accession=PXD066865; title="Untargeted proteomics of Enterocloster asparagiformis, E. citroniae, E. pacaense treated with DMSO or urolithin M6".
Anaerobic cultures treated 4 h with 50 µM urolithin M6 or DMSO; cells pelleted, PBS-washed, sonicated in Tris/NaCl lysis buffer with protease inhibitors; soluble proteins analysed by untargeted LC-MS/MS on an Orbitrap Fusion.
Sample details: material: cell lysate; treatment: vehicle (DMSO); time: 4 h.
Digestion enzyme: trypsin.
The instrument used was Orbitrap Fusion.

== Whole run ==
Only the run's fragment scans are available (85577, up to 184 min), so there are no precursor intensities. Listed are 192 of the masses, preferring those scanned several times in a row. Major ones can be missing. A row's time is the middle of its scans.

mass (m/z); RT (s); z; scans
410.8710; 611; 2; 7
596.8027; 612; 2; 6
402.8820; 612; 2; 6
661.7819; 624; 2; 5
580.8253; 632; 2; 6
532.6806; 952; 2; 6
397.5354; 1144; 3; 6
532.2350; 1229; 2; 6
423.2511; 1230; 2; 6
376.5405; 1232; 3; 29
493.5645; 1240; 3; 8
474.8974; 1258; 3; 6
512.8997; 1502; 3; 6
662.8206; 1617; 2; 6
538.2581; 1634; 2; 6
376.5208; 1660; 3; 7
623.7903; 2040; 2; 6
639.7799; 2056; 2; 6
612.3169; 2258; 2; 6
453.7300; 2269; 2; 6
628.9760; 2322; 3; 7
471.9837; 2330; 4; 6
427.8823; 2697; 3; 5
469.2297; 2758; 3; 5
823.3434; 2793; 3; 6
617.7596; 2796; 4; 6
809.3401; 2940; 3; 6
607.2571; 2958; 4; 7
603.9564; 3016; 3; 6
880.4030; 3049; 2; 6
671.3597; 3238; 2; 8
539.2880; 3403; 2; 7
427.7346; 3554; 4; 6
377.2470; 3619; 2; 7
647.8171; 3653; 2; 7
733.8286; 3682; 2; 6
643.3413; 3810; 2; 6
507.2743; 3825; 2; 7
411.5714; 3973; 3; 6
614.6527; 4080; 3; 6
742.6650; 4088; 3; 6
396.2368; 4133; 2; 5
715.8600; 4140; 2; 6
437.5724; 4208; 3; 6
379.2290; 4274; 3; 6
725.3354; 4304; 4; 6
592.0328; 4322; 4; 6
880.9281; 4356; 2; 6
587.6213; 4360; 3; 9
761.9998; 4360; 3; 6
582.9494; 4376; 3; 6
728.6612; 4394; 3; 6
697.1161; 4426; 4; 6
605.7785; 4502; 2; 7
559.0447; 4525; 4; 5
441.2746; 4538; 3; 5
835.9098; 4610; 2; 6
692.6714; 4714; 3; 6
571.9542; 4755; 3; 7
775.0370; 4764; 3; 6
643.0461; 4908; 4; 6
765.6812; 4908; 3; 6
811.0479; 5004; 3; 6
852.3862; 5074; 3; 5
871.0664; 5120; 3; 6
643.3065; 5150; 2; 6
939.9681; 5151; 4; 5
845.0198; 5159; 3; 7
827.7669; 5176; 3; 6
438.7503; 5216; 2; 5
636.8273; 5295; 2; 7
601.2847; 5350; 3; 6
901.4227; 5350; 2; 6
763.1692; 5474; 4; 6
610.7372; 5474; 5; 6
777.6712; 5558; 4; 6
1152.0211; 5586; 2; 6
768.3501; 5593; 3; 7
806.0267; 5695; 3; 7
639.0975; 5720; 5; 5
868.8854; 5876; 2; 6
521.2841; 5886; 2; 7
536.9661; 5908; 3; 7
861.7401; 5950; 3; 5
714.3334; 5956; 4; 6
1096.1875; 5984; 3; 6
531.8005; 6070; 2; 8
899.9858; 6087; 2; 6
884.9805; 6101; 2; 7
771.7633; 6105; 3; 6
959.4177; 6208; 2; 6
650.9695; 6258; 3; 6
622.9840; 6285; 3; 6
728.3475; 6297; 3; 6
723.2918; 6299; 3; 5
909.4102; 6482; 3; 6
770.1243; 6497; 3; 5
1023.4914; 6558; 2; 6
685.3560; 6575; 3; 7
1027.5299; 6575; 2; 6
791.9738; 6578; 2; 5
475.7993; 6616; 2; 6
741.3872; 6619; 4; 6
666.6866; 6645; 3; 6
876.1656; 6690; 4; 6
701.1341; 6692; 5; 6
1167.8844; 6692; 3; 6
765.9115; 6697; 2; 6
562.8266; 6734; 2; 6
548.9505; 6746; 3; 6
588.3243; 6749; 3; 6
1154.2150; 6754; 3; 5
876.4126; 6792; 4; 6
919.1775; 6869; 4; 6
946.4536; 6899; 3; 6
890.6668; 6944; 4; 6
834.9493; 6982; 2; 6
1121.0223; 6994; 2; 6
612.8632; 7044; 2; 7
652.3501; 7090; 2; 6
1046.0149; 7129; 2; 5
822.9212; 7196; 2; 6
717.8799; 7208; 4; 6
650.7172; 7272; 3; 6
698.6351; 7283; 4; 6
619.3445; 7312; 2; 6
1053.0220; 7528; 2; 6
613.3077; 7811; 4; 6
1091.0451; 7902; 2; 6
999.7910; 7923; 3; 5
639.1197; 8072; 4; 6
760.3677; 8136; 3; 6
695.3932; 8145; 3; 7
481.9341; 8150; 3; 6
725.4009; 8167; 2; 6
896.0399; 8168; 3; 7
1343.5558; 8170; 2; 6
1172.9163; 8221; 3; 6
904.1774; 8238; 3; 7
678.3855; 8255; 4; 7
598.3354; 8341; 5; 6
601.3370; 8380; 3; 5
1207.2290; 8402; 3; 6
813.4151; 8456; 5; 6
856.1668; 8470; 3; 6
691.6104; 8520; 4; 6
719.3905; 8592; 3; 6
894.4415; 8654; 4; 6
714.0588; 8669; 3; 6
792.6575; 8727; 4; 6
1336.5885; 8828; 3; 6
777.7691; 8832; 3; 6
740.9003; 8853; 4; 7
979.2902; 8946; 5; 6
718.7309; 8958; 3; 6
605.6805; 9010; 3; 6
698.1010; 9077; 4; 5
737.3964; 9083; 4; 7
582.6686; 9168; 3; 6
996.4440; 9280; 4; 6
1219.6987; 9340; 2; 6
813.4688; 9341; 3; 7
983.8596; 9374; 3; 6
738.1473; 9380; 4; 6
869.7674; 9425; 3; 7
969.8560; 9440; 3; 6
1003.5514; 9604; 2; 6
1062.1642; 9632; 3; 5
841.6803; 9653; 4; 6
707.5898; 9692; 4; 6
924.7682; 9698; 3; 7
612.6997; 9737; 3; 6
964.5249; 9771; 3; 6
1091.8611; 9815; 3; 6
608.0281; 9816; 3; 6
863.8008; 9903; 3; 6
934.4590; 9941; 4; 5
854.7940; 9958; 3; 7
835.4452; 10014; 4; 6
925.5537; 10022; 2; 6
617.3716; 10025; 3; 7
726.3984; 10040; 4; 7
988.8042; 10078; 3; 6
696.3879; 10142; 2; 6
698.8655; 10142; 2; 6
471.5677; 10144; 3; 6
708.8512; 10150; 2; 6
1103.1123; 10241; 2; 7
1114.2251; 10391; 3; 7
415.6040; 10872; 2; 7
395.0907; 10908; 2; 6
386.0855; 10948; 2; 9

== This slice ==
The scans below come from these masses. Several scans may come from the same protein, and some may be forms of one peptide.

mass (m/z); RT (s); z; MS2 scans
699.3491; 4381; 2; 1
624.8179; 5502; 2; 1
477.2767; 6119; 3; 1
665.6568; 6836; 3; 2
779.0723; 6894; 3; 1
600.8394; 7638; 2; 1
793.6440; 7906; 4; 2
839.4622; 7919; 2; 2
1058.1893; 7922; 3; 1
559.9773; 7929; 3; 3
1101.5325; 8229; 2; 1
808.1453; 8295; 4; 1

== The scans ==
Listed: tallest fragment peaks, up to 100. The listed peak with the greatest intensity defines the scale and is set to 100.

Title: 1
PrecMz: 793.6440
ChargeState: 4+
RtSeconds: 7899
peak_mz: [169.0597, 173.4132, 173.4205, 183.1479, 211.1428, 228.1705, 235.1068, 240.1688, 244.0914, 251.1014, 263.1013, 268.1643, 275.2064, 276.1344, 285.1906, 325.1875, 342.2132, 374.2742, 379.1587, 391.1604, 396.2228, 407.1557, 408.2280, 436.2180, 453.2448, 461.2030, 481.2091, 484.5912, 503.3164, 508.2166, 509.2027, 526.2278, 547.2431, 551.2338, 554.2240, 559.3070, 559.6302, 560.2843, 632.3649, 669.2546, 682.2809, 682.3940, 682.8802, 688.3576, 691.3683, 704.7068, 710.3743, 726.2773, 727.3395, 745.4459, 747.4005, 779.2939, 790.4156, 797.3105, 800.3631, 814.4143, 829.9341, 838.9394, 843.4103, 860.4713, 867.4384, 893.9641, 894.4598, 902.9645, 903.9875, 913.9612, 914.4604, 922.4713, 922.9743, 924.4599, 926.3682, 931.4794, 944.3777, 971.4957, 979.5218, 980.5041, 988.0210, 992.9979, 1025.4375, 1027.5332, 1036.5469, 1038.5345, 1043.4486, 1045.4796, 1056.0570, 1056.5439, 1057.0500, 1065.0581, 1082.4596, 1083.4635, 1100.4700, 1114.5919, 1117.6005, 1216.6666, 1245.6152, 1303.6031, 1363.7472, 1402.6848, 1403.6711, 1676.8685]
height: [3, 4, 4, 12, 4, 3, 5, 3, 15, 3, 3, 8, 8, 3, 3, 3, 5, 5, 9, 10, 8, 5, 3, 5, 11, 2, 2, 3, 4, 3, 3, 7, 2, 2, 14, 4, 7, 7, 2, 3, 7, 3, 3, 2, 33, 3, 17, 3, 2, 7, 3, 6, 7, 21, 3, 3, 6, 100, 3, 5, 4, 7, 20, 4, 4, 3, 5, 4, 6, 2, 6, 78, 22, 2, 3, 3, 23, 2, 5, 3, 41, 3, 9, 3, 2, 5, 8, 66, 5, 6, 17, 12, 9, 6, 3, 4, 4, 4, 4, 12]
Proposed sequence: AGDYFQDFVGPLGQPSEFVKEDLEEVKK
How sure: confident
Protein: Ferredoxin--NADP+ reductase (ABID13_003524, A0A3E2VR15, Enterocloster citroniae)
Annotation:
- 183.1479: int(PL-28)
- 211.1428: int(PL)
- 228.1705: int(VK)
- 235.1068: int(DF-28)
- 244.0914: b3
- 263.1013: int(DF)
- 268.1643: int(GPL)
- 275.2064: y2
- 276.1344: int(FQ)
- 325.1875: int(GPLG)
- 374.2742: y3
- 379.1587: a4
- 391.1604: int(FQD)
- 396.2228: int(PLGQ)
- 407.1557: b4
- 461.2030: int(PSEF)
- 503.3164: y4
- 526.2278: a5
- 554.2240: b5
- 559.3070: y9(2+)
- 559.6302: y14(3+)
- 632.3649: y5
- 682.2809: b6
- 691.3683: y18(3+)
- 710.3743: y19(3+)
- 745.4459: y6
- 779.2939: b7-18
- 790.4156: y13(2+)
- 797.3105: b7
- 829.9341: y14-18(2+)
- 838.9394: y14(2+)
- 860.4713: y7
- 893.9641: y15-18(2+)
- 894.4598: y15-17(2+)
- 902.9645: y15(2+)
- 922.4713: y24(3+)
- 922.9743: y16-17(2+)
- 926.3682: b8-18
- 931.4794: y16(2+)
- 944.3777: b8
- 971.4957: y8-18
- 988.0210: y17(2+)
- 1025.4375: b9-18
- 1027.5332: y18-18(2+)
- 1036.5469: y18(2+)
- 1043.4486: b9
- 1056.0570: y19-18(2+)
- 1056.5439: y19-17(2+)
- 1057.0500: y19-17(2+) isotope
- 1065.0581: y19(2+)
- 1082.4596: b10-18
- 1083.4635: b10-18 isotope
- 1100.4700: b10
- 1114.5919: y20(2+)
- 1117.6005: y9
- 1216.6666: y10
- 1363.7472: y11
- 1676.8685: y14

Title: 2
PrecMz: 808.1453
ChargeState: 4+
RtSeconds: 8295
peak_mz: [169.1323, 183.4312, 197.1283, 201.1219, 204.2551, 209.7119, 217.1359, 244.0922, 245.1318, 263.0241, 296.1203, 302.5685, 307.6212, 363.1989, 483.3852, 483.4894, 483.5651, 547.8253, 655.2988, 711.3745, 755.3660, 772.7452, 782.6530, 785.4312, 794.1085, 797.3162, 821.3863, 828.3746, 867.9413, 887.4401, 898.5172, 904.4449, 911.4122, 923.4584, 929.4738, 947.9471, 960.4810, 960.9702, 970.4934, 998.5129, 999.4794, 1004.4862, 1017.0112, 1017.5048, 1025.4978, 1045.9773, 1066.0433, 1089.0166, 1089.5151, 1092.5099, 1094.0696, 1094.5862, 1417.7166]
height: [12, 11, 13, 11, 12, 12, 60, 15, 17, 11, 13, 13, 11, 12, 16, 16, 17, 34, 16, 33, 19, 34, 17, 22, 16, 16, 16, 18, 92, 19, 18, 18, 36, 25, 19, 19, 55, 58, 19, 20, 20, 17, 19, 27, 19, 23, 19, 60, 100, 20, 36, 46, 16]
Proposed sequence: AGDYFQDFVGPLGQPSEFVKEDLEEVK(+58.01)K
How sure: unlikely
Could also be: AGDYFQDFVGPLGQPSEFVK(+58.01)EDLEEVKK (unlikely)
Positional isomers that this scan does not fully resolve.
Protein: Ferredoxin--NADP+ reductase (ABID13_003524, A0A3E2VR15, Enterocloster citroniae), if the peptide is right
Annotation, taking the likeliest candidate:
- 244.0922: b3
- 711.3745: y11(2+)
- 785.4312: y6-18
- 797.3162: b7
- 867.9413: y14(2+)
- 923.4584: y15-17(2+)
- 960.4810: y16(2+)
- 1017.0112: y17(2+)
- 1017.5048: y17(2+) isotope
- 1094.0696: y19(2+)

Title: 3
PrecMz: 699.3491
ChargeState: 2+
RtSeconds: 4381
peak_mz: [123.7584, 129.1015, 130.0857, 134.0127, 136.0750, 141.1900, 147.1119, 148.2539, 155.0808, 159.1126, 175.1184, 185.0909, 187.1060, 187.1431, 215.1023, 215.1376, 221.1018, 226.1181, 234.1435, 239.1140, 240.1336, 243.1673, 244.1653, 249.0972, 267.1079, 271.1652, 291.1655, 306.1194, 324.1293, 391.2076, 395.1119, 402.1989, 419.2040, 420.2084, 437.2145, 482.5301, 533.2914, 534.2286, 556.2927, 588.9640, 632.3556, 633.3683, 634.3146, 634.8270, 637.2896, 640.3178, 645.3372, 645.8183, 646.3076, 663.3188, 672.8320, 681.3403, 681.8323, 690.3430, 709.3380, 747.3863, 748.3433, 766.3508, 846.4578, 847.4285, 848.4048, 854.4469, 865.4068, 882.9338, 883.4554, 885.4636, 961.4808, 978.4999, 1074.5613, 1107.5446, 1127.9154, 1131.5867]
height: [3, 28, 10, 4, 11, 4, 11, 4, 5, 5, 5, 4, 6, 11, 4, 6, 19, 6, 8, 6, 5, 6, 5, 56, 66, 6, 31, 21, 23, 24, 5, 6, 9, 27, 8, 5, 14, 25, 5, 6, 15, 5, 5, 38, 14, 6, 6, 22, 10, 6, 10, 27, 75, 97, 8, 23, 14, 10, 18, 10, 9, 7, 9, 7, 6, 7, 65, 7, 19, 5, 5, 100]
Proposed sequence: EHGIDVDVIEGSK
How sure: confident
Protein: a variant or close relative of Ferredoxin--NADP+ reductase (ABID13_003524, A0A3E2VR15, Enterocloster citroniae)
Annotation:
- 129.1015: y1-18
- 130.0857: y1-17
- 147.1119: y1
- 187.1060: int(DV-28)
- 215.1023: int(DV)
- 234.1435: y2
- 239.1140: a2
- 249.0972: b2-18
- 267.1079: b2
- 291.1655: y3
- 306.1194: b3-18
- 324.1293: b3
- 402.1989: y4-18
- 419.2040: b4-18
- 420.2084: y4
- 437.2145: b4
- 533.2914: y5
- 534.2286: b5-18
- 632.3556: y6
- 634.8270: y12(2+)
- 690.3430: prec-18(2+)
- 747.3863: y7
- 846.4578: y8
- 865.4068: b8
- 961.4808: y9
- 978.4999: b9
- 1074.5613: y10
- 1107.5446: b10
- 1131.5867: y11

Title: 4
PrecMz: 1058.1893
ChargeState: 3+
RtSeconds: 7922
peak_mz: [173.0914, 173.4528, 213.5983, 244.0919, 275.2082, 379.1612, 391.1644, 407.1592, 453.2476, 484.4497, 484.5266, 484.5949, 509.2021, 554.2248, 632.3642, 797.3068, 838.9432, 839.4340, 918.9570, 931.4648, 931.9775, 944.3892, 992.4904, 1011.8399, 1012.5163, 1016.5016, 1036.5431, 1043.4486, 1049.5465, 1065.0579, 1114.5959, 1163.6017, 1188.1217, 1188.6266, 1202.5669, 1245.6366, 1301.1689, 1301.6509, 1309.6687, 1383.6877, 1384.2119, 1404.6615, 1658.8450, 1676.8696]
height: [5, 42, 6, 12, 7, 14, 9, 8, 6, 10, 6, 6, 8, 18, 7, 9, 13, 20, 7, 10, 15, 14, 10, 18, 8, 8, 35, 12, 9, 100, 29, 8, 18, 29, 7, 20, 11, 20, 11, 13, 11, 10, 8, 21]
Proposed sequence: AGDYFQDFVGPLGQPSEFVKEDLEEVKK as its M+1 isotope
How sure: probable
Protein: Ferredoxin--NADP+ reductase (ABID13_003524, A0A3E2VR15, Enterocloster citroniae)
Annotation:
- 244.0919: b3
- 275.2082: y2
- 379.1612: a4
- 407.1592: b4
- 554.2248: b5
- 632.3642: y5
- 797.3068: b7
- 838.9432: y14(2+)
- 931.4648: y16(2+)
- 944.3892: b8
- 1036.5431: y18(2+)
- 1043.4486: b9
- 1065.0579: y19(2+)
- 1114.5959: y20(2+)
- 1188.1217: y21(2+)
- 1188.6266: y21(2+) isotope
- 1245.6366: y22(2+)
- 1301.1689: y23-17(2+)
- 1309.6687: y23(2+)
- 1658.8450: y14-18
- 1676.8696: y14

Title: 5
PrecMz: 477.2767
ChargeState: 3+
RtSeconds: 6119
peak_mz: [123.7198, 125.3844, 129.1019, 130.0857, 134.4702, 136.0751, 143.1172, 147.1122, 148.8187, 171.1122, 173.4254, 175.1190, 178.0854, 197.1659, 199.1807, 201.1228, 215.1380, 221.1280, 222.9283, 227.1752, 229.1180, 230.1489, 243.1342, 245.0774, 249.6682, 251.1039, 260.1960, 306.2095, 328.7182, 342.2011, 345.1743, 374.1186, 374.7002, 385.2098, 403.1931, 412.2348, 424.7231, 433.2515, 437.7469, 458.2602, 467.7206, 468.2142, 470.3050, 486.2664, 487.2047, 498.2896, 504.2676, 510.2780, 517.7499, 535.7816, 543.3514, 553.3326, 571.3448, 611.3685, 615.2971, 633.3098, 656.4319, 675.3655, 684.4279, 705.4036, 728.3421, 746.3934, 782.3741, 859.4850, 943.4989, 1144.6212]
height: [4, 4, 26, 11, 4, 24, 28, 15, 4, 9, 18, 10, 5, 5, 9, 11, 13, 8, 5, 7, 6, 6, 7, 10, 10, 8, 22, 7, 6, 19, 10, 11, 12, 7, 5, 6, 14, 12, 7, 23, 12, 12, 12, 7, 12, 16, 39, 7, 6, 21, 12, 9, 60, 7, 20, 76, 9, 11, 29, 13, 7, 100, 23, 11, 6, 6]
Proposed sequence: TKDLLILEDELK
How sure: confident
Protein: a variant or close relative of Ferredoxin--NADP+ reductase (ABID13_003524, A0A3E2VR15, Enterocloster citroniae)
Annotation:
- 129.1019: y1-18
- 130.0857: y1-17
- 147.1122: y1
- 199.1807: int(LL-28)
- 201.1228: int(DL-28)
- 215.1380: int(LE-28)
- 227.1752: int(LL)
- 229.1180: int(DL)
- 230.1489: b2
- 243.1342: int(LE)
- 245.0774: int(ED)
- 260.1960: y2
- 342.2011: int(DLL)
- 345.1743: b3
- 374.1186: int(EDE)
- 458.2602: b4
- 487.2047: int(LEDE)
- 504.2676: y4
- 543.3514: a5
- 553.3326: b5-18
- 571.3448: b5
- 615.2971: y5-18
- 633.3098: y5
- 656.4319: a6
- 684.4279: b6
- 746.3934: y6
- 859.4850: y7

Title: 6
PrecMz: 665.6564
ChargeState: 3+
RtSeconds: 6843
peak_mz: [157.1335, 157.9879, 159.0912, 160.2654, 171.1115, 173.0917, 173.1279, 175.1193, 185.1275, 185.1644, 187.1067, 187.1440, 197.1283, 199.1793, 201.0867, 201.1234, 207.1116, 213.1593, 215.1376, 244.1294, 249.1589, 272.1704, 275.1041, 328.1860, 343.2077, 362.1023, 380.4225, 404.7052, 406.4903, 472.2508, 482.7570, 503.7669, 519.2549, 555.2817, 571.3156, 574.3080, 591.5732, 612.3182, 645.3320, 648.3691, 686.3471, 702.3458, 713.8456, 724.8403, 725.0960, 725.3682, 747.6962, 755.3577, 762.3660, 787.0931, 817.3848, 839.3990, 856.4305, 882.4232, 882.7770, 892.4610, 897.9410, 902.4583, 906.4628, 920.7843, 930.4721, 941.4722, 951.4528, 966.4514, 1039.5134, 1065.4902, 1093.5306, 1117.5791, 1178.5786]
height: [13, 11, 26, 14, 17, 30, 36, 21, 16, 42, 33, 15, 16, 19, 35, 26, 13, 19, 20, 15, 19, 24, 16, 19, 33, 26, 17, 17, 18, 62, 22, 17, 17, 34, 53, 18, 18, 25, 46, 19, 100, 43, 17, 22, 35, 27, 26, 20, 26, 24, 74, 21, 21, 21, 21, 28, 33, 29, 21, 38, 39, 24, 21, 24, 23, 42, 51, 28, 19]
Proposed sequence: AEC[+58.0055]LADKIYLMDVEAPR
How sure: probable
Protein: Ferredoxin--NADP+ reductase (ABID13_003524, A0A3E2VR15, Enterocloster citroniae)
Annotation:
- 173.0917: a2
- 175.1193: y1
- 201.0867: b2
- 272.1704: y2
- 343.2077: y3
- 362.1023: b3
- 472.2508: y4
- 571.3156: y5
- 686.3471: y6
- 725.3682: y12(2+)
- 762.3660: b13(2+)
- 817.3848: y7
- 897.9410: y15(2+)
- 930.4721: y8
- 1065.4902: b9
- 1093.5306: y9
- 1178.5786: b10

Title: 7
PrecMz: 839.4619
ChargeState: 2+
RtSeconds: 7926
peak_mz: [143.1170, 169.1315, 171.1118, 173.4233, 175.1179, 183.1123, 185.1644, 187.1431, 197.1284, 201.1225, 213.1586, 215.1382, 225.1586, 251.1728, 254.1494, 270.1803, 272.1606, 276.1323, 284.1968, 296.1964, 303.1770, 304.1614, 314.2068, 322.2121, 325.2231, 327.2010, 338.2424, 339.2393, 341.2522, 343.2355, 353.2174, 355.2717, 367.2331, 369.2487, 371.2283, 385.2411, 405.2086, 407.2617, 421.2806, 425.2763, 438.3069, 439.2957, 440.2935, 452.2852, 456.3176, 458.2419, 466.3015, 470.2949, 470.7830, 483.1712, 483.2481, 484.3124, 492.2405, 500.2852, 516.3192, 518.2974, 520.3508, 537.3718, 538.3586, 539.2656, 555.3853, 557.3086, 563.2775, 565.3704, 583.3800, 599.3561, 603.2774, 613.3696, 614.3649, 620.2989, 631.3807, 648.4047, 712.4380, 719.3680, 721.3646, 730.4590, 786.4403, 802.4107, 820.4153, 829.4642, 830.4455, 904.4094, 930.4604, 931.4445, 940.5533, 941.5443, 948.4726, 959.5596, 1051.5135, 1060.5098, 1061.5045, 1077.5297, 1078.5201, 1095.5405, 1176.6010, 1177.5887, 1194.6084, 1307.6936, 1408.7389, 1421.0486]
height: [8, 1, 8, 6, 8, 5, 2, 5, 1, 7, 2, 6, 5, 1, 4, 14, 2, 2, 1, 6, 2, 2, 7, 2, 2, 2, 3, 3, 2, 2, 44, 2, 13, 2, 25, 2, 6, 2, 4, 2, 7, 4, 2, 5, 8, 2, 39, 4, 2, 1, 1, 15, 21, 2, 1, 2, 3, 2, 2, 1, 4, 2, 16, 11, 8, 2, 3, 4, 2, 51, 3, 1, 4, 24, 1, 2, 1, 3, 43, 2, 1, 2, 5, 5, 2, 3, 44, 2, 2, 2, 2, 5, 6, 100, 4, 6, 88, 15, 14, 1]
Proposed sequence: GLVTIVFQTVGASTER
How sure: confident
Protein: Ferredoxin--NADP+ reductase (ABID13_003524, A0A3E2VR15, Enterocloster citroniae)
Annotation:
- 143.1170: a2
- 171.1118: b2
- 175.1179: y1
- 183.1123: int(VT-18)
- 185.1644: int(LV-28)
- 187.1431: int(TI-28)
- 197.1284: int(TI-18)
- 201.1225: int(VT)
- 213.1586: int(LV)
- 215.1382: int(TI)
- 270.1803: b3
- 276.1323: int(FQ)
- 296.1964: int(LVT-18)
- 304.1614: y2
- 314.2068: int(LVT)
- 343.2355: a4
- 353.2174: b4-18
- 371.2283: b4
- 405.2086: y3
- 456.3176: a5
- 466.3015: b5-18
- 484.3124: b5
- 492.2405: y4
- 539.2656: y10-18(2+)
- 555.3853: a6
- 563.2775: y5
- 565.3704: b6-18
- 583.3800: b6
- 603.2774: y6-17
- 620.2989: y6
- 712.4380: b7-18
- 719.3680: y7
- 802.4107: y8-18
- 820.4153: y8
- 930.4604: y9-18
- 931.4445: y9-17
- 941.5443: b9-18
- 948.4726: y9
- 959.5596: b9
- 1077.5297: y10-18
- 1078.5201: y10-17
- 1095.5405: y10
- 1176.6010: y11-18
- 1177.5887: y11-17
- 1194.6084: y11
- 1307.6936: y12
- 1408.7389: y13

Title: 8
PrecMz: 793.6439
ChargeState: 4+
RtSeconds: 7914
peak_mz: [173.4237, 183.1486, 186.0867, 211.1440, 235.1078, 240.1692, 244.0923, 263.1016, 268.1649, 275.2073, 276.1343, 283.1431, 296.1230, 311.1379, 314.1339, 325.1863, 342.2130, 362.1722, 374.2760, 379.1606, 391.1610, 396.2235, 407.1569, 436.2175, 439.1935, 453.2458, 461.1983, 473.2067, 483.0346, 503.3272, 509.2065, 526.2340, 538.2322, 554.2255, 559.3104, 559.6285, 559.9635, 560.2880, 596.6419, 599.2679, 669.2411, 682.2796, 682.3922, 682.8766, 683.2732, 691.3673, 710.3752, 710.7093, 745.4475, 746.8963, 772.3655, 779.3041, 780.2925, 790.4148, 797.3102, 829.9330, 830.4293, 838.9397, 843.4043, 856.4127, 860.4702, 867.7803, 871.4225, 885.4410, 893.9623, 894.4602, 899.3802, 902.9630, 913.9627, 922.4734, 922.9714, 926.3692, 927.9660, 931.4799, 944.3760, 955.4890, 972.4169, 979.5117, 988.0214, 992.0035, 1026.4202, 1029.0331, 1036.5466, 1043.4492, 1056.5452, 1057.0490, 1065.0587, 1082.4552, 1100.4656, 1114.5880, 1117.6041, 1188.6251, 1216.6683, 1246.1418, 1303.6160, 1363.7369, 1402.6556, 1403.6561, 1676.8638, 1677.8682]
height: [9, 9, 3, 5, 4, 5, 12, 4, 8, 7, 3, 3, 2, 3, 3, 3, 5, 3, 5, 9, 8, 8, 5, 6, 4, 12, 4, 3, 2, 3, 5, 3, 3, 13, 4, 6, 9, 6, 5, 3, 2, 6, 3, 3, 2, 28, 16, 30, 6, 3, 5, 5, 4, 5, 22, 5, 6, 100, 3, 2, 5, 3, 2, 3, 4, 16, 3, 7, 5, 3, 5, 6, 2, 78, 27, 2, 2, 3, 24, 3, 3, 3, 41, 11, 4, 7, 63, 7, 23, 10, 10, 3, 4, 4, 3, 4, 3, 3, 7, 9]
Same precursor as scan 1 and at about the same time. Shared peaks include scan 1's y16(2+), y17(2+), y18(2+), y18(3+), y19(2+), y19(3+), y20(2+) and y24(3+).
Proposed sequence: AGDYFQDFVGPLGQPSEFVKEDLEEVKK
How sure: confident
Protein: Ferredoxin--NADP+ reductase (ABID13_003524, A0A3E2VR15, Enterocloster citroniae)
Annotation:
- 183.1486: int(PL-28)
- 186.0867: int(GQ)
- 211.1440: int(PL)
- 235.1078: int(DF-28)
- 244.0923: b3
- 263.1016: int(DF)
- 268.1649: int(GPL)
- 275.2073: y2
- 276.1343: int(FQ)
- 283.1431: int(YF-28)
- 296.1230: int(PSE-18)
- 311.1379: int(YF)
- 314.1339: int(PSE)
- 325.1863: int(GPLG)
- 362.1722: int(DFV)
- 374.2760: y3
- 379.1606: a4
- 391.1610: int(FQD)
- 396.2235: int(PLGQ)
- 407.1569: b4
- 439.1935: int(YFQ)
- 538.2322: int(FQDF)
- 554.2255: b5
- 559.3104: y9(2+)
- 559.6285: y14(3+)
- 559.9635: y14(3+) isotope
- 682.2796: b6
- 691.3673: y18(3+)
- 710.3752: y19(3+)
- 710.7093: y19(3+) isotope
- 745.4475: y6
- 746.8963: y12(2+)
- 779.3041: b7-18
- 780.2925: b7-17
- 790.4148: y13(2+)
- 797.3102: b7
- 829.9330: y14-18(2+)
- 830.4293: y14-17(2+)
- 838.9397: y14(2+)
- 860.4702: y7
- 893.9623: y15-18(2+)
- 894.4602: y15-17(2+)
- 902.9630: y15(2+)
- 922.4734: y24(3+)
- 922.9714: y16-17(2+)
- 926.3692: b8-18
- 931.4799: y16(2+)
- 944.3760: b8
- 979.5117: y17-17(2+)
- 988.0214: y17(2+)
- 1026.4202: b9-17
- 1036.5466: y18(2+)
- 1043.4492: b9
- 1056.5452: y19-17(2+)
- 1057.0490: y19-17(2+) isotope
- 1065.0587: y19(2+)
- 1082.4552: b10-18
- 1100.4656: b10
- 1114.5880: y20(2+)
- 1117.6041: y9
- 1216.6683: y10
- 1363.7369: y11
- 1676.8638: y14
- 1677.8682: y14 isotope

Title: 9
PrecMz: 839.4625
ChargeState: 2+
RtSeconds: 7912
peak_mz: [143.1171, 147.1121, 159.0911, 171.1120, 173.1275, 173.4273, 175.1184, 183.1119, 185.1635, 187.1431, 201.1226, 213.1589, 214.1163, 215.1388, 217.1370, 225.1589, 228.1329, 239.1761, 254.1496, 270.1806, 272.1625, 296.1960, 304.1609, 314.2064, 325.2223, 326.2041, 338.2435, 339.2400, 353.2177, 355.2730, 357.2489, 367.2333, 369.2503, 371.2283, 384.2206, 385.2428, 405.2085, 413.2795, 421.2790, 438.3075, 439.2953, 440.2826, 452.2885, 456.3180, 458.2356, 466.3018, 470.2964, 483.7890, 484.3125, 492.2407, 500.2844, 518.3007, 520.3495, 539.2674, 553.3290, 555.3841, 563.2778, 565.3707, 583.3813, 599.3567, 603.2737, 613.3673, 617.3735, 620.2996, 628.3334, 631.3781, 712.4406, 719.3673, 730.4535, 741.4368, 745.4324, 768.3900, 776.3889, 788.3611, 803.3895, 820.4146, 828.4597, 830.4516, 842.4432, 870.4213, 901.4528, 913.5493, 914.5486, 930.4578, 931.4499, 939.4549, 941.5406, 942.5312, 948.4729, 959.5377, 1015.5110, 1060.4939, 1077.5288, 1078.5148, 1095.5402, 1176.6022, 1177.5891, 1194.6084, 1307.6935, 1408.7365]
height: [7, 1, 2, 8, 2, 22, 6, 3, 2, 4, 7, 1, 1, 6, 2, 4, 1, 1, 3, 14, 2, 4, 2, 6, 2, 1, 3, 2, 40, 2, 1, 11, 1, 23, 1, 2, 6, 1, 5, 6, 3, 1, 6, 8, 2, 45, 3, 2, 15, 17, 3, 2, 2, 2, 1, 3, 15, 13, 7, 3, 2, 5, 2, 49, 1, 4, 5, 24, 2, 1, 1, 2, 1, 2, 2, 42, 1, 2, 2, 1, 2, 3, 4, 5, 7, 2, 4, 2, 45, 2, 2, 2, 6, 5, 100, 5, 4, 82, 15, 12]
The same precursor as scan 7 and at about the same time. Shared peaks include scan 7's y6, y7, y8, y9, y10, y11, y12 and y13.
Proposed sequence: GLVTIVFQTVGASTER
How sure: confident
Protein: Ferredoxin--NADP+ reductase (ABID13_003524, A0A3E2VR15, Enterocloster citroniae)
Annotation:
- 143.1171: a2
- 171.1120: b2
- 173.1275: int(VT-28)
- 175.1184: y1
- 183.1119: int(VT-18)
- 185.1635: int(LV-28)
- 187.1431: int(TI-28)
- 201.1226: int(VT)
- 213.1589: int(LV)
- 215.1388: int(TI)
- 228.1329: int(VGA)
- 270.1806: b3
- 296.1960: int(LVT-18)
- 304.1609: y2
- 314.2064: int(LVT)
- 353.2177: b4-18
- 371.2283: b4
- 405.2085: y3
- 456.3180: a5
- 466.3018: b5-18
- 484.3125: b5
- 492.2407: y4
- 539.2674: y10-18(2+)
- 555.3841: a6
- 563.2778: y5
- 565.3707: b6-18
- 583.3813: b6
- 603.2737: y6-17
- 620.2996: y6
- 712.4406: b7-18
- 719.3673: y7
- 730.4535: b7
- 803.3895: y8-17
- 820.4146: y8
- 830.4516: prec-18(2+)
- 930.4578: y9-18
- 931.4499: y9-17
- 941.5406: b9-18
- 942.5312: b9-17
- 948.4729: y9
- 1077.5288: y10-18
- 1078.5148: y10-17
- 1095.5402: y10
- 1176.6022: y11-18
- 1177.5891: y11-17
- 1194.6084: y11
- 1307.6935: y12
- 1408.7365: y13

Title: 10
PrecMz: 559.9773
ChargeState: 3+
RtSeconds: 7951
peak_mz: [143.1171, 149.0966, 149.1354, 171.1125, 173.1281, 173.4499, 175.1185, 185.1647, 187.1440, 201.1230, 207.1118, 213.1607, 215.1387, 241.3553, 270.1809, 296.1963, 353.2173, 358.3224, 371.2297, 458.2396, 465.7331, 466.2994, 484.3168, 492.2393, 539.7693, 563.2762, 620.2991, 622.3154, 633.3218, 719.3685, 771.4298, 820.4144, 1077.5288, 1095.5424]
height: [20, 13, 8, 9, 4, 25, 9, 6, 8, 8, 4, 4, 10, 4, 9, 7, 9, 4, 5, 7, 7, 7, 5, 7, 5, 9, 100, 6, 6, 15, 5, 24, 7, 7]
The same neutral mass as scan 9, in a different charge state. The peaks in common include scan 9's b5, y1, y4, y5, y6, y7, y8 and y10.
Proposed sequence: GLVTIVFQTVGASTER
How sure: confident
Protein: Ferredoxin--NADP+ reductase (ABID13_003524, A0A3E2VR15, Enterocloster citroniae)
Annotation:
- 143.1171: a2
- 171.1125: b2
- 173.1281: int(VT-28)
- 175.1185: y1
- 185.1647: int(LV-28)
- 187.1440: int(TI-28)
- 201.1230: int(VT)
- 213.1607: int(LV)
- 215.1387: int(TI)
- 270.1809: b3
- 353.2173: b4-18
- 371.2297: b4
- 465.7331: y9-18(2+)
- 466.2994: b5-18
- 484.3168: b5
- 492.2393: y4
- 563.2762: y5
- 620.2991: y6
- 719.3685: y7
- 820.4144: y8
- 1077.5288: y10-18
- 1095.5424: y10

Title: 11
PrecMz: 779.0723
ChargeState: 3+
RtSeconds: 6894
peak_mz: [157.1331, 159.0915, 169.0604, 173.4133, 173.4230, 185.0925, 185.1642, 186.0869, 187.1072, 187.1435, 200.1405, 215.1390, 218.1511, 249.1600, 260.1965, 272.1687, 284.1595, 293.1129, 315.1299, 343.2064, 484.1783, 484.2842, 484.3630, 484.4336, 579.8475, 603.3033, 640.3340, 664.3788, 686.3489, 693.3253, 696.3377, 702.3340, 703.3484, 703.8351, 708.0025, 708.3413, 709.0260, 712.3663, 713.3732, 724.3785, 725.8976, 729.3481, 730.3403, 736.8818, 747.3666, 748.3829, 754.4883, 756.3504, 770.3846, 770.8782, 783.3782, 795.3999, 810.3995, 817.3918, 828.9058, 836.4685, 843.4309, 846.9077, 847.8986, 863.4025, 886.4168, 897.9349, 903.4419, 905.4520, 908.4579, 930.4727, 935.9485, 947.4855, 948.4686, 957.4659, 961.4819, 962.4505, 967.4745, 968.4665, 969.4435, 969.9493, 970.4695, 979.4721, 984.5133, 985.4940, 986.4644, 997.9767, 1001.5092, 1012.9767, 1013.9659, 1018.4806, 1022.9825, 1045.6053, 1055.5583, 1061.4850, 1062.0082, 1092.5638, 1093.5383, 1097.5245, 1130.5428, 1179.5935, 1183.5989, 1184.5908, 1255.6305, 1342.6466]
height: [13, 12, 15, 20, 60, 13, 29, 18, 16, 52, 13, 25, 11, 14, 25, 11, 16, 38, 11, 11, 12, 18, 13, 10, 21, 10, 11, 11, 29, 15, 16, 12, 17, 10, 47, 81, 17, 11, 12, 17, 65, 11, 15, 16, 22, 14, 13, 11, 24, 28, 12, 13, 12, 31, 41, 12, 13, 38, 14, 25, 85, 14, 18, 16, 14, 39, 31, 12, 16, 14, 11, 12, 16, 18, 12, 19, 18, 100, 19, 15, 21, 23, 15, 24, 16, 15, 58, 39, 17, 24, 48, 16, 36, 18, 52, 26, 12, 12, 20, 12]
Compared with scan 6, the neutral mass is about 340.25 Da heavier. Recurring here: scan 6's y2, y3, y6, y7, y8, y9 and y15(2+).
Proposed sequence: IVKAEC[+58.0055]LADKIYLMDVEAPR
How sure: probable
Protein: Ferredoxin--NADP+ reductase (ABID13_003524, A0A3E2VR15, Enterocloster citroniae)
Annotation:
- 185.1642: a2
- 272.1687: y2
- 343.2064: y3
- 686.3489: y6
- 817.3918: y7
- 897.9349: y15(2+)
- 930.4727: y8
- 962.4505: y16(2+)
- 997.9767: y17(2+)
- 1001.5092: b9
- 1062.0082: y18(2+)
- 1093.5383: y9

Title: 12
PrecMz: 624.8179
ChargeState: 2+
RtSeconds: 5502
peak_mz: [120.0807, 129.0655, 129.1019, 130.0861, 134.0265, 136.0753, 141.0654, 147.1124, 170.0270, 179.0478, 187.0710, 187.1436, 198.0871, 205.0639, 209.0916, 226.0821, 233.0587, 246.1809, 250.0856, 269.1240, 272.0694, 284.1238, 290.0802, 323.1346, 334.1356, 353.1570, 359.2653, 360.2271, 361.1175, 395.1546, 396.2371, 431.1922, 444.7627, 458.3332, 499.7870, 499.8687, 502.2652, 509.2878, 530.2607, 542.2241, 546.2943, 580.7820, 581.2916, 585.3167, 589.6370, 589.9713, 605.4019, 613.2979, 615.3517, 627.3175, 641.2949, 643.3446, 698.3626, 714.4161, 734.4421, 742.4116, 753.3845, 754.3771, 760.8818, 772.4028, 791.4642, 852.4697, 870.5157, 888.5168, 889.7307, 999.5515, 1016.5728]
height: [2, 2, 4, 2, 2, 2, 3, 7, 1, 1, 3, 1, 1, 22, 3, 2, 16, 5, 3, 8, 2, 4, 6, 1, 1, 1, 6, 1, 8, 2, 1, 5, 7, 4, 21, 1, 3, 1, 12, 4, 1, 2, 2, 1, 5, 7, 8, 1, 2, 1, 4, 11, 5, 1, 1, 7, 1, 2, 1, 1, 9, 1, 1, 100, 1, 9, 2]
Proposed sequence: AC[+58.0055]QPGEFVIVK
How sure: probable
Protein: Ferredoxin--NADP+ reductase (ABID13_003524, A0A3E2VR15, Enterocloster citroniae)
Annotation:
- 120.0807: immonium F
- 129.1019: y1-18
- 130.0861: y1-17
- 147.1124: y1
- 187.0710: int(GE)
- 205.0639: a2
- 233.0587: b2
- 246.1809: y2
- 284.1238: int(PGE)
- 290.0802: int(C[+58.0055]Q)
- 359.2653: y3
- 360.2271: int(FVI)
- 361.1175: b3
- 396.2371: y7(2+)
- 431.1922: int(PGEF)
- 444.7627: y8(2+)
- 458.3332: y4
- 499.7870: y9-18(2+)
- 530.2607: int(PGEFV)
- 580.7820: y10-17(2+)
- 605.4019: y5
- 643.3446: int(PGEFVI)
- 734.4421: y6
- 791.4642: y7
- 870.5157: y8-18
- 888.5168: y8
- 999.5515: y9-17
- 1016.5728: y9

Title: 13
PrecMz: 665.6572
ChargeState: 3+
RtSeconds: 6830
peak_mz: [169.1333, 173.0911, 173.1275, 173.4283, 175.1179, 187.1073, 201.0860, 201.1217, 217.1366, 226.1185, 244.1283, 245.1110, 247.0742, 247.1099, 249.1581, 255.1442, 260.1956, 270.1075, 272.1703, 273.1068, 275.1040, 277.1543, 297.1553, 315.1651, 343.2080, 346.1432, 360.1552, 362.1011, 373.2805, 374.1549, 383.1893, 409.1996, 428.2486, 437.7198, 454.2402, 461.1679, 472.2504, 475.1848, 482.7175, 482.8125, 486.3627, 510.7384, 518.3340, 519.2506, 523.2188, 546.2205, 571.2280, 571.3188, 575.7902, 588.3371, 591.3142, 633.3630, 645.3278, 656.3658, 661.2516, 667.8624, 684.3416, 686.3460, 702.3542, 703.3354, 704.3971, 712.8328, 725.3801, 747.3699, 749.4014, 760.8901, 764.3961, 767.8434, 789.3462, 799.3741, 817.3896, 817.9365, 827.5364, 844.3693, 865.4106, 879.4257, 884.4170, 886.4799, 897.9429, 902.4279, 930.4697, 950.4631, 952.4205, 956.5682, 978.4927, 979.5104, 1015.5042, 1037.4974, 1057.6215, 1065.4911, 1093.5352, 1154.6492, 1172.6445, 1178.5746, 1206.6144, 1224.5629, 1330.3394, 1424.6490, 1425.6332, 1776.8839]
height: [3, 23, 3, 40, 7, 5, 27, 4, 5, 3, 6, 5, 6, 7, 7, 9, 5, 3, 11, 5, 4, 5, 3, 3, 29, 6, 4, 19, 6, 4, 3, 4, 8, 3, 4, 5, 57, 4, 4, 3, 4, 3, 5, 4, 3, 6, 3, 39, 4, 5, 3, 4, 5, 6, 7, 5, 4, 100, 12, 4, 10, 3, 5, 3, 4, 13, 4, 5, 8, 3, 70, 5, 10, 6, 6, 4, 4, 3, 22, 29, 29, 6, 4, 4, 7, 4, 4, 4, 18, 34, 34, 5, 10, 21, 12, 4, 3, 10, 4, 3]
Same precursor as scan 6 and at about the same time. Shared peaks include that scan's y4, y5, y6, y7, y8, y9, y12(2+) and y15(2+).
Proposed sequence: AEC[+58.0055]LADKIYLMDVEAPR
How sure: probable
Protein: Ferredoxin--NADP+ reductase (ABID13_003524, A0A3E2VR15, Enterocloster citroniae)
Annotation:
- 173.0911: a2
- 175.1179: y1
- 201.0860: b2
- 244.1283: int(DK)
- 247.0742: int(MD)
- 247.1099: int(C[+58.0055]L-28)
- 255.1442: y2-17
- 272.1703: y2
- 275.1040: int(C[+58.0055]L)
- 277.1543: y5-18(2+)
- 315.1651: int(ADK)
- 343.2080: y3
- 346.1432: int(C[+58.0055]LA)
- 362.1011: b3
- 409.1996: y7(2+)
- 428.2486: int(LADK)
- 454.2402: y4-18
- 461.1679: int(C[+58.0055]LAD)
- 472.2504: y4
- 475.1848: b4
- 518.3340: int(KIYL)
- 523.2188: int(YLMD)
- 546.2205: b5
- 571.3188: y5
- 661.2516: b6
- 667.8624: y11(2+)
- 686.3460: y6
- 712.8328: b12(2+)
- 725.3801: y12(2+)
- 760.8901: y13(2+)
- 789.3462: b7
- 799.3741: y7-18
- 817.3896: y7
- 884.4170: b8-18
- 897.9429: y15(2+)
- 902.4279: b8
- 930.4697: y8
- 1037.4974: a9
- 1065.4911: b9
- 1093.5352: y9
- 1178.5746: b10
- 1206.6144: y10
- 1424.6490: b12
- 1776.8839: y15-18

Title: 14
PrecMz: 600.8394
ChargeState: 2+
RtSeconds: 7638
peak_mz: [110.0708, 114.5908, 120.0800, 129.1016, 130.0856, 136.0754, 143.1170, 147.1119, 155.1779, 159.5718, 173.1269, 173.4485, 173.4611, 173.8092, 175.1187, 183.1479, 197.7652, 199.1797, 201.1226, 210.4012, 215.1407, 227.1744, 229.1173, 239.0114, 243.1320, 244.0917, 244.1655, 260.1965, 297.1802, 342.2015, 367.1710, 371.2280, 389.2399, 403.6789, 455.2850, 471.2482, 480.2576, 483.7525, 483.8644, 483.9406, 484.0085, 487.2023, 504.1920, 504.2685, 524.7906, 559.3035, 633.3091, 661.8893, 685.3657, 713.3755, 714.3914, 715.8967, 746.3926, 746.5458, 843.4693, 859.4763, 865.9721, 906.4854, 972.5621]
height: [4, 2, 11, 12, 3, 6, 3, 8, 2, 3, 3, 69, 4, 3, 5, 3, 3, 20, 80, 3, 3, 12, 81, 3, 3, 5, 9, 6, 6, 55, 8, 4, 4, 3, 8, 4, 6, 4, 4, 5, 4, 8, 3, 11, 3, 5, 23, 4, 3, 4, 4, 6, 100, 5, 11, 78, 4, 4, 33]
Relative to scan 5, this peptide measures about 229.14 Da lighter. The peaks in common include that scan's y1, y2, y4, y5, y6 and y7. Shifted by that mass: scan 5's b4 to 229.1173 (b2 here), b5 to 342.2015 (b3 here), b6 to 455.2850 (b4 here).
Proposed sequence: DLLILEDELK
How sure: confident
Protein: a variant or close relative of Ferredoxin--NADP+ reductase (ABID13_003524, A0A3E2VR15, Enterocloster citroniae)
Annotation:
- 129.1016: y1-18
- 130.0856: y1-17
- 147.1119: y1
- 199.1797: int(LL-28)
- 201.1226: a2
- 215.1407: int(LE-28)
- 227.1744: int(LL)
- 229.1173: b2
- 243.1320: int(LE)
- 260.1965: y2
- 342.2015: b3
- 371.2280: y3-18
- 389.2399: y3
- 455.2850: b4
- 471.2482: int(ILED)
- 487.2023: int(LEDE)
- 504.2685: y4
- 633.3091: y5
- 746.3926: y6
- 859.4763: y7
- 972.5621: y8

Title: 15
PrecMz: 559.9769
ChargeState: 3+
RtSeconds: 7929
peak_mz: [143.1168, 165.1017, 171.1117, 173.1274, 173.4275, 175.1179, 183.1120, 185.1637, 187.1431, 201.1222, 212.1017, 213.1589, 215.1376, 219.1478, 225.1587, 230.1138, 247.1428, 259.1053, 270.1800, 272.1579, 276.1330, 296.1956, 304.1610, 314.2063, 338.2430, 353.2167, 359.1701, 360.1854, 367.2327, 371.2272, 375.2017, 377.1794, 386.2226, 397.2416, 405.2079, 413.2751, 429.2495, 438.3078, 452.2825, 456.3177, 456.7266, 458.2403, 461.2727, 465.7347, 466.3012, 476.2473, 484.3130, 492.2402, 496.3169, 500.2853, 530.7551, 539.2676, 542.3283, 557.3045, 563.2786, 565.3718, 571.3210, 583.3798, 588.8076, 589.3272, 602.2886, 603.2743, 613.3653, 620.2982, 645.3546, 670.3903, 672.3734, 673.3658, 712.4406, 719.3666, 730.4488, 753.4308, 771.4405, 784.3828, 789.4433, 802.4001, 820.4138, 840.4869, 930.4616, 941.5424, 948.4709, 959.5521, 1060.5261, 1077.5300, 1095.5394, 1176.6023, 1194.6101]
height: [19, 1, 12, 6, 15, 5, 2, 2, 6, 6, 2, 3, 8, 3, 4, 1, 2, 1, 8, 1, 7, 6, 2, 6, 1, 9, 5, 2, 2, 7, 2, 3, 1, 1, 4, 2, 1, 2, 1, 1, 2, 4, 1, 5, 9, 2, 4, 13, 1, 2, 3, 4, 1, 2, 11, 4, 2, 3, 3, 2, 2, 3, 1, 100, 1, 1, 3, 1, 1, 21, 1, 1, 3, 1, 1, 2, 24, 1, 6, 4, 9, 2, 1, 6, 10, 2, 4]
Same neutral mass as scan 7, in a different charge state and at about the same time. The peaks in common include scan 7's y4, y5, y6, y7, y8, y9, y10 and y11.
Proposed sequence: GLVTIVFQTVGASTER
How sure: confident
Protein: Ferredoxin--NADP+ reductase (ABID13_003524, A0A3E2VR15, Enterocloster citroniae)
Annotation:
- 143.1168: a2
- 171.1117: b2
- 173.1274: int(VT-28)
- 175.1179: y1
- 183.1120: int(VT-18)
- 185.1637: int(LV-28)
- 187.1431: int(TI-28)
- 201.1222: int(VT)
- 212.1017: int(QT-18)
- 213.1589: int(LV)
- 215.1376: int(TI)
- 219.1478: int(VF-28)
- 230.1138: int(QT)
- 247.1428: int(VF)
- 270.1800: b3
- 276.1330: int(FQ)
- 296.1956: int(LVT-18)
- 304.1610: y2
- 314.2063: int(LVT)
- 353.2167: b4-18
- 359.1701: int(FQT-18)
- 360.1854: y7(2+)
- 371.2272: b4
- 375.2017: int(VFQ)
- 377.1794: int(FQT)
- 405.2079: y3
- 413.2751: int(VTIV)
- 456.3177: a5
- 461.2727: int(TIVF)
- 465.7347: y9-18(2+)
- 466.3012: b5-18
- 476.2473: int(VFQT)
- 484.3130: b5
- 492.2402: y4
- 539.2676: y10-18(2+)
- 563.2786: y5
- 565.3718: b6-18
- 583.3798: b6
- 588.8076: y11-18(2+)
- 602.2886: y6-18
- 603.2743: y6-17
- 620.2982: y6
- 712.4406: b7-18
- 719.3666: y7
- 730.4488: b7
- 802.4001: y8-18
- 820.4138: y8
- 930.4616: y9-18
- 941.5424: b9-18
- 948.4709: y9
- 959.5521: b9
- 1077.5300: y10-18
- 1095.5394: y10
- 1176.6023: y11-18
- 1194.6101: y11

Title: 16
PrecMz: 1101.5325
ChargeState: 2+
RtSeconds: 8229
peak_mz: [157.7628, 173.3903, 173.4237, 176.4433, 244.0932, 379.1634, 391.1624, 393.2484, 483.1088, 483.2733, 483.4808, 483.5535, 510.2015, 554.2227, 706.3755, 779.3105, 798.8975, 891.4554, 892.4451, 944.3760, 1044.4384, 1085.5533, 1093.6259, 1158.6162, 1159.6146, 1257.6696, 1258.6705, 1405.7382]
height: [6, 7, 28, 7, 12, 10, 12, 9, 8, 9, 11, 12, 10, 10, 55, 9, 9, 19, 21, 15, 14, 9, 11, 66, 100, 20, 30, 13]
Proposed sequence: AGDYFQDFVGPLGQPSEFVK as its M+1 isotope
How sure: probable
Protein: Ferredoxin--NADP+ reductase (ABID13_003524, A0A3E2VR15, Enterocloster citroniae)
Annotation:
- 244.0932: b3
- 391.1624: int(FQD)
- 393.2484: y3
- 554.2227: b5
- 706.3755: y6
- 891.4554: y8
- 944.3760: b8
- 1158.6162: y11
- 1159.6146: y11 isotope
- 1257.6696: y12
- 1258.6705: y12 isotope

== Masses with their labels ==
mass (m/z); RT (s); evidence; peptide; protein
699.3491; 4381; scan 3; EHGIDVDVIEGSK; a variant or close relative of Ferredoxin--NADP+ reductase (A0A3E2VR15)
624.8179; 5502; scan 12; AC[+58.0055]QPGEFVIVK; Ferredoxin--NADP+ reductase (A0A3E2VR15)
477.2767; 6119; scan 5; TKDLLILEDELK; a variant or close relative of Ferredoxin--NADP+ reductase (A0A3E2VR15)
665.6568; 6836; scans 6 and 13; AEC[+58.0055]LADKIYLMDVEAPR; Ferredoxin--NADP+ reductase (A0A3E2VR15)
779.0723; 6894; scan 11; IVKAEC[+58.0055]LADKIYLMDVEAPR; Ferredoxin--NADP+ reductase (A0A3E2VR15)
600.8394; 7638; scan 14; DLLILEDELK; a variant or close relative of Ferredoxin--NADP+ reductase (A0A3E2VR15)
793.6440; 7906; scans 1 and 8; AGDYFQDFVGPLGQPSEFVKEDLEEVKK; Ferredoxin--NADP+ reductase (A0A3E2VR15)
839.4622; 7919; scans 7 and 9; GLVTIVFQTVGASTER; Ferredoxin--NADP+ reductase (A0A3E2VR15)
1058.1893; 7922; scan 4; AGDYFQDFVGPLGQPSEFVKEDLEEVKK as its M+1 isotope; Ferredoxin--NADP+ reductase (A0A3E2VR15)
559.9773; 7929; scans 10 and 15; GLVTIVFQTVGASTER; Ferredoxin--NADP+ reductase (A0A3E2VR15)
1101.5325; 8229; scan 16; AGDYFQDFVGPLGQPSEFVK as its M+1 isotope; Ferredoxin--NADP+ reductase (A0A3E2VR15)
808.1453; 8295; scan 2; AGDYFQDFVGPLGQPSEFVKEDLEEVK(+58.01)K (only a guess); Ferredoxin--NADP+ reductase (A0A3E2VR15), if the peptide is right

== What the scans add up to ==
- Scans 1, 3, 4, 5, 6, 7, 8, 9, 10, 11, 12, 13, 14, 15 and 16: 9 peptides of Ferredoxin--NADP+ reductase (ABID13_003524, A0A3E2VR15, Enterocloster citroniae) or of its close relatives. Scan 2 may belong here too.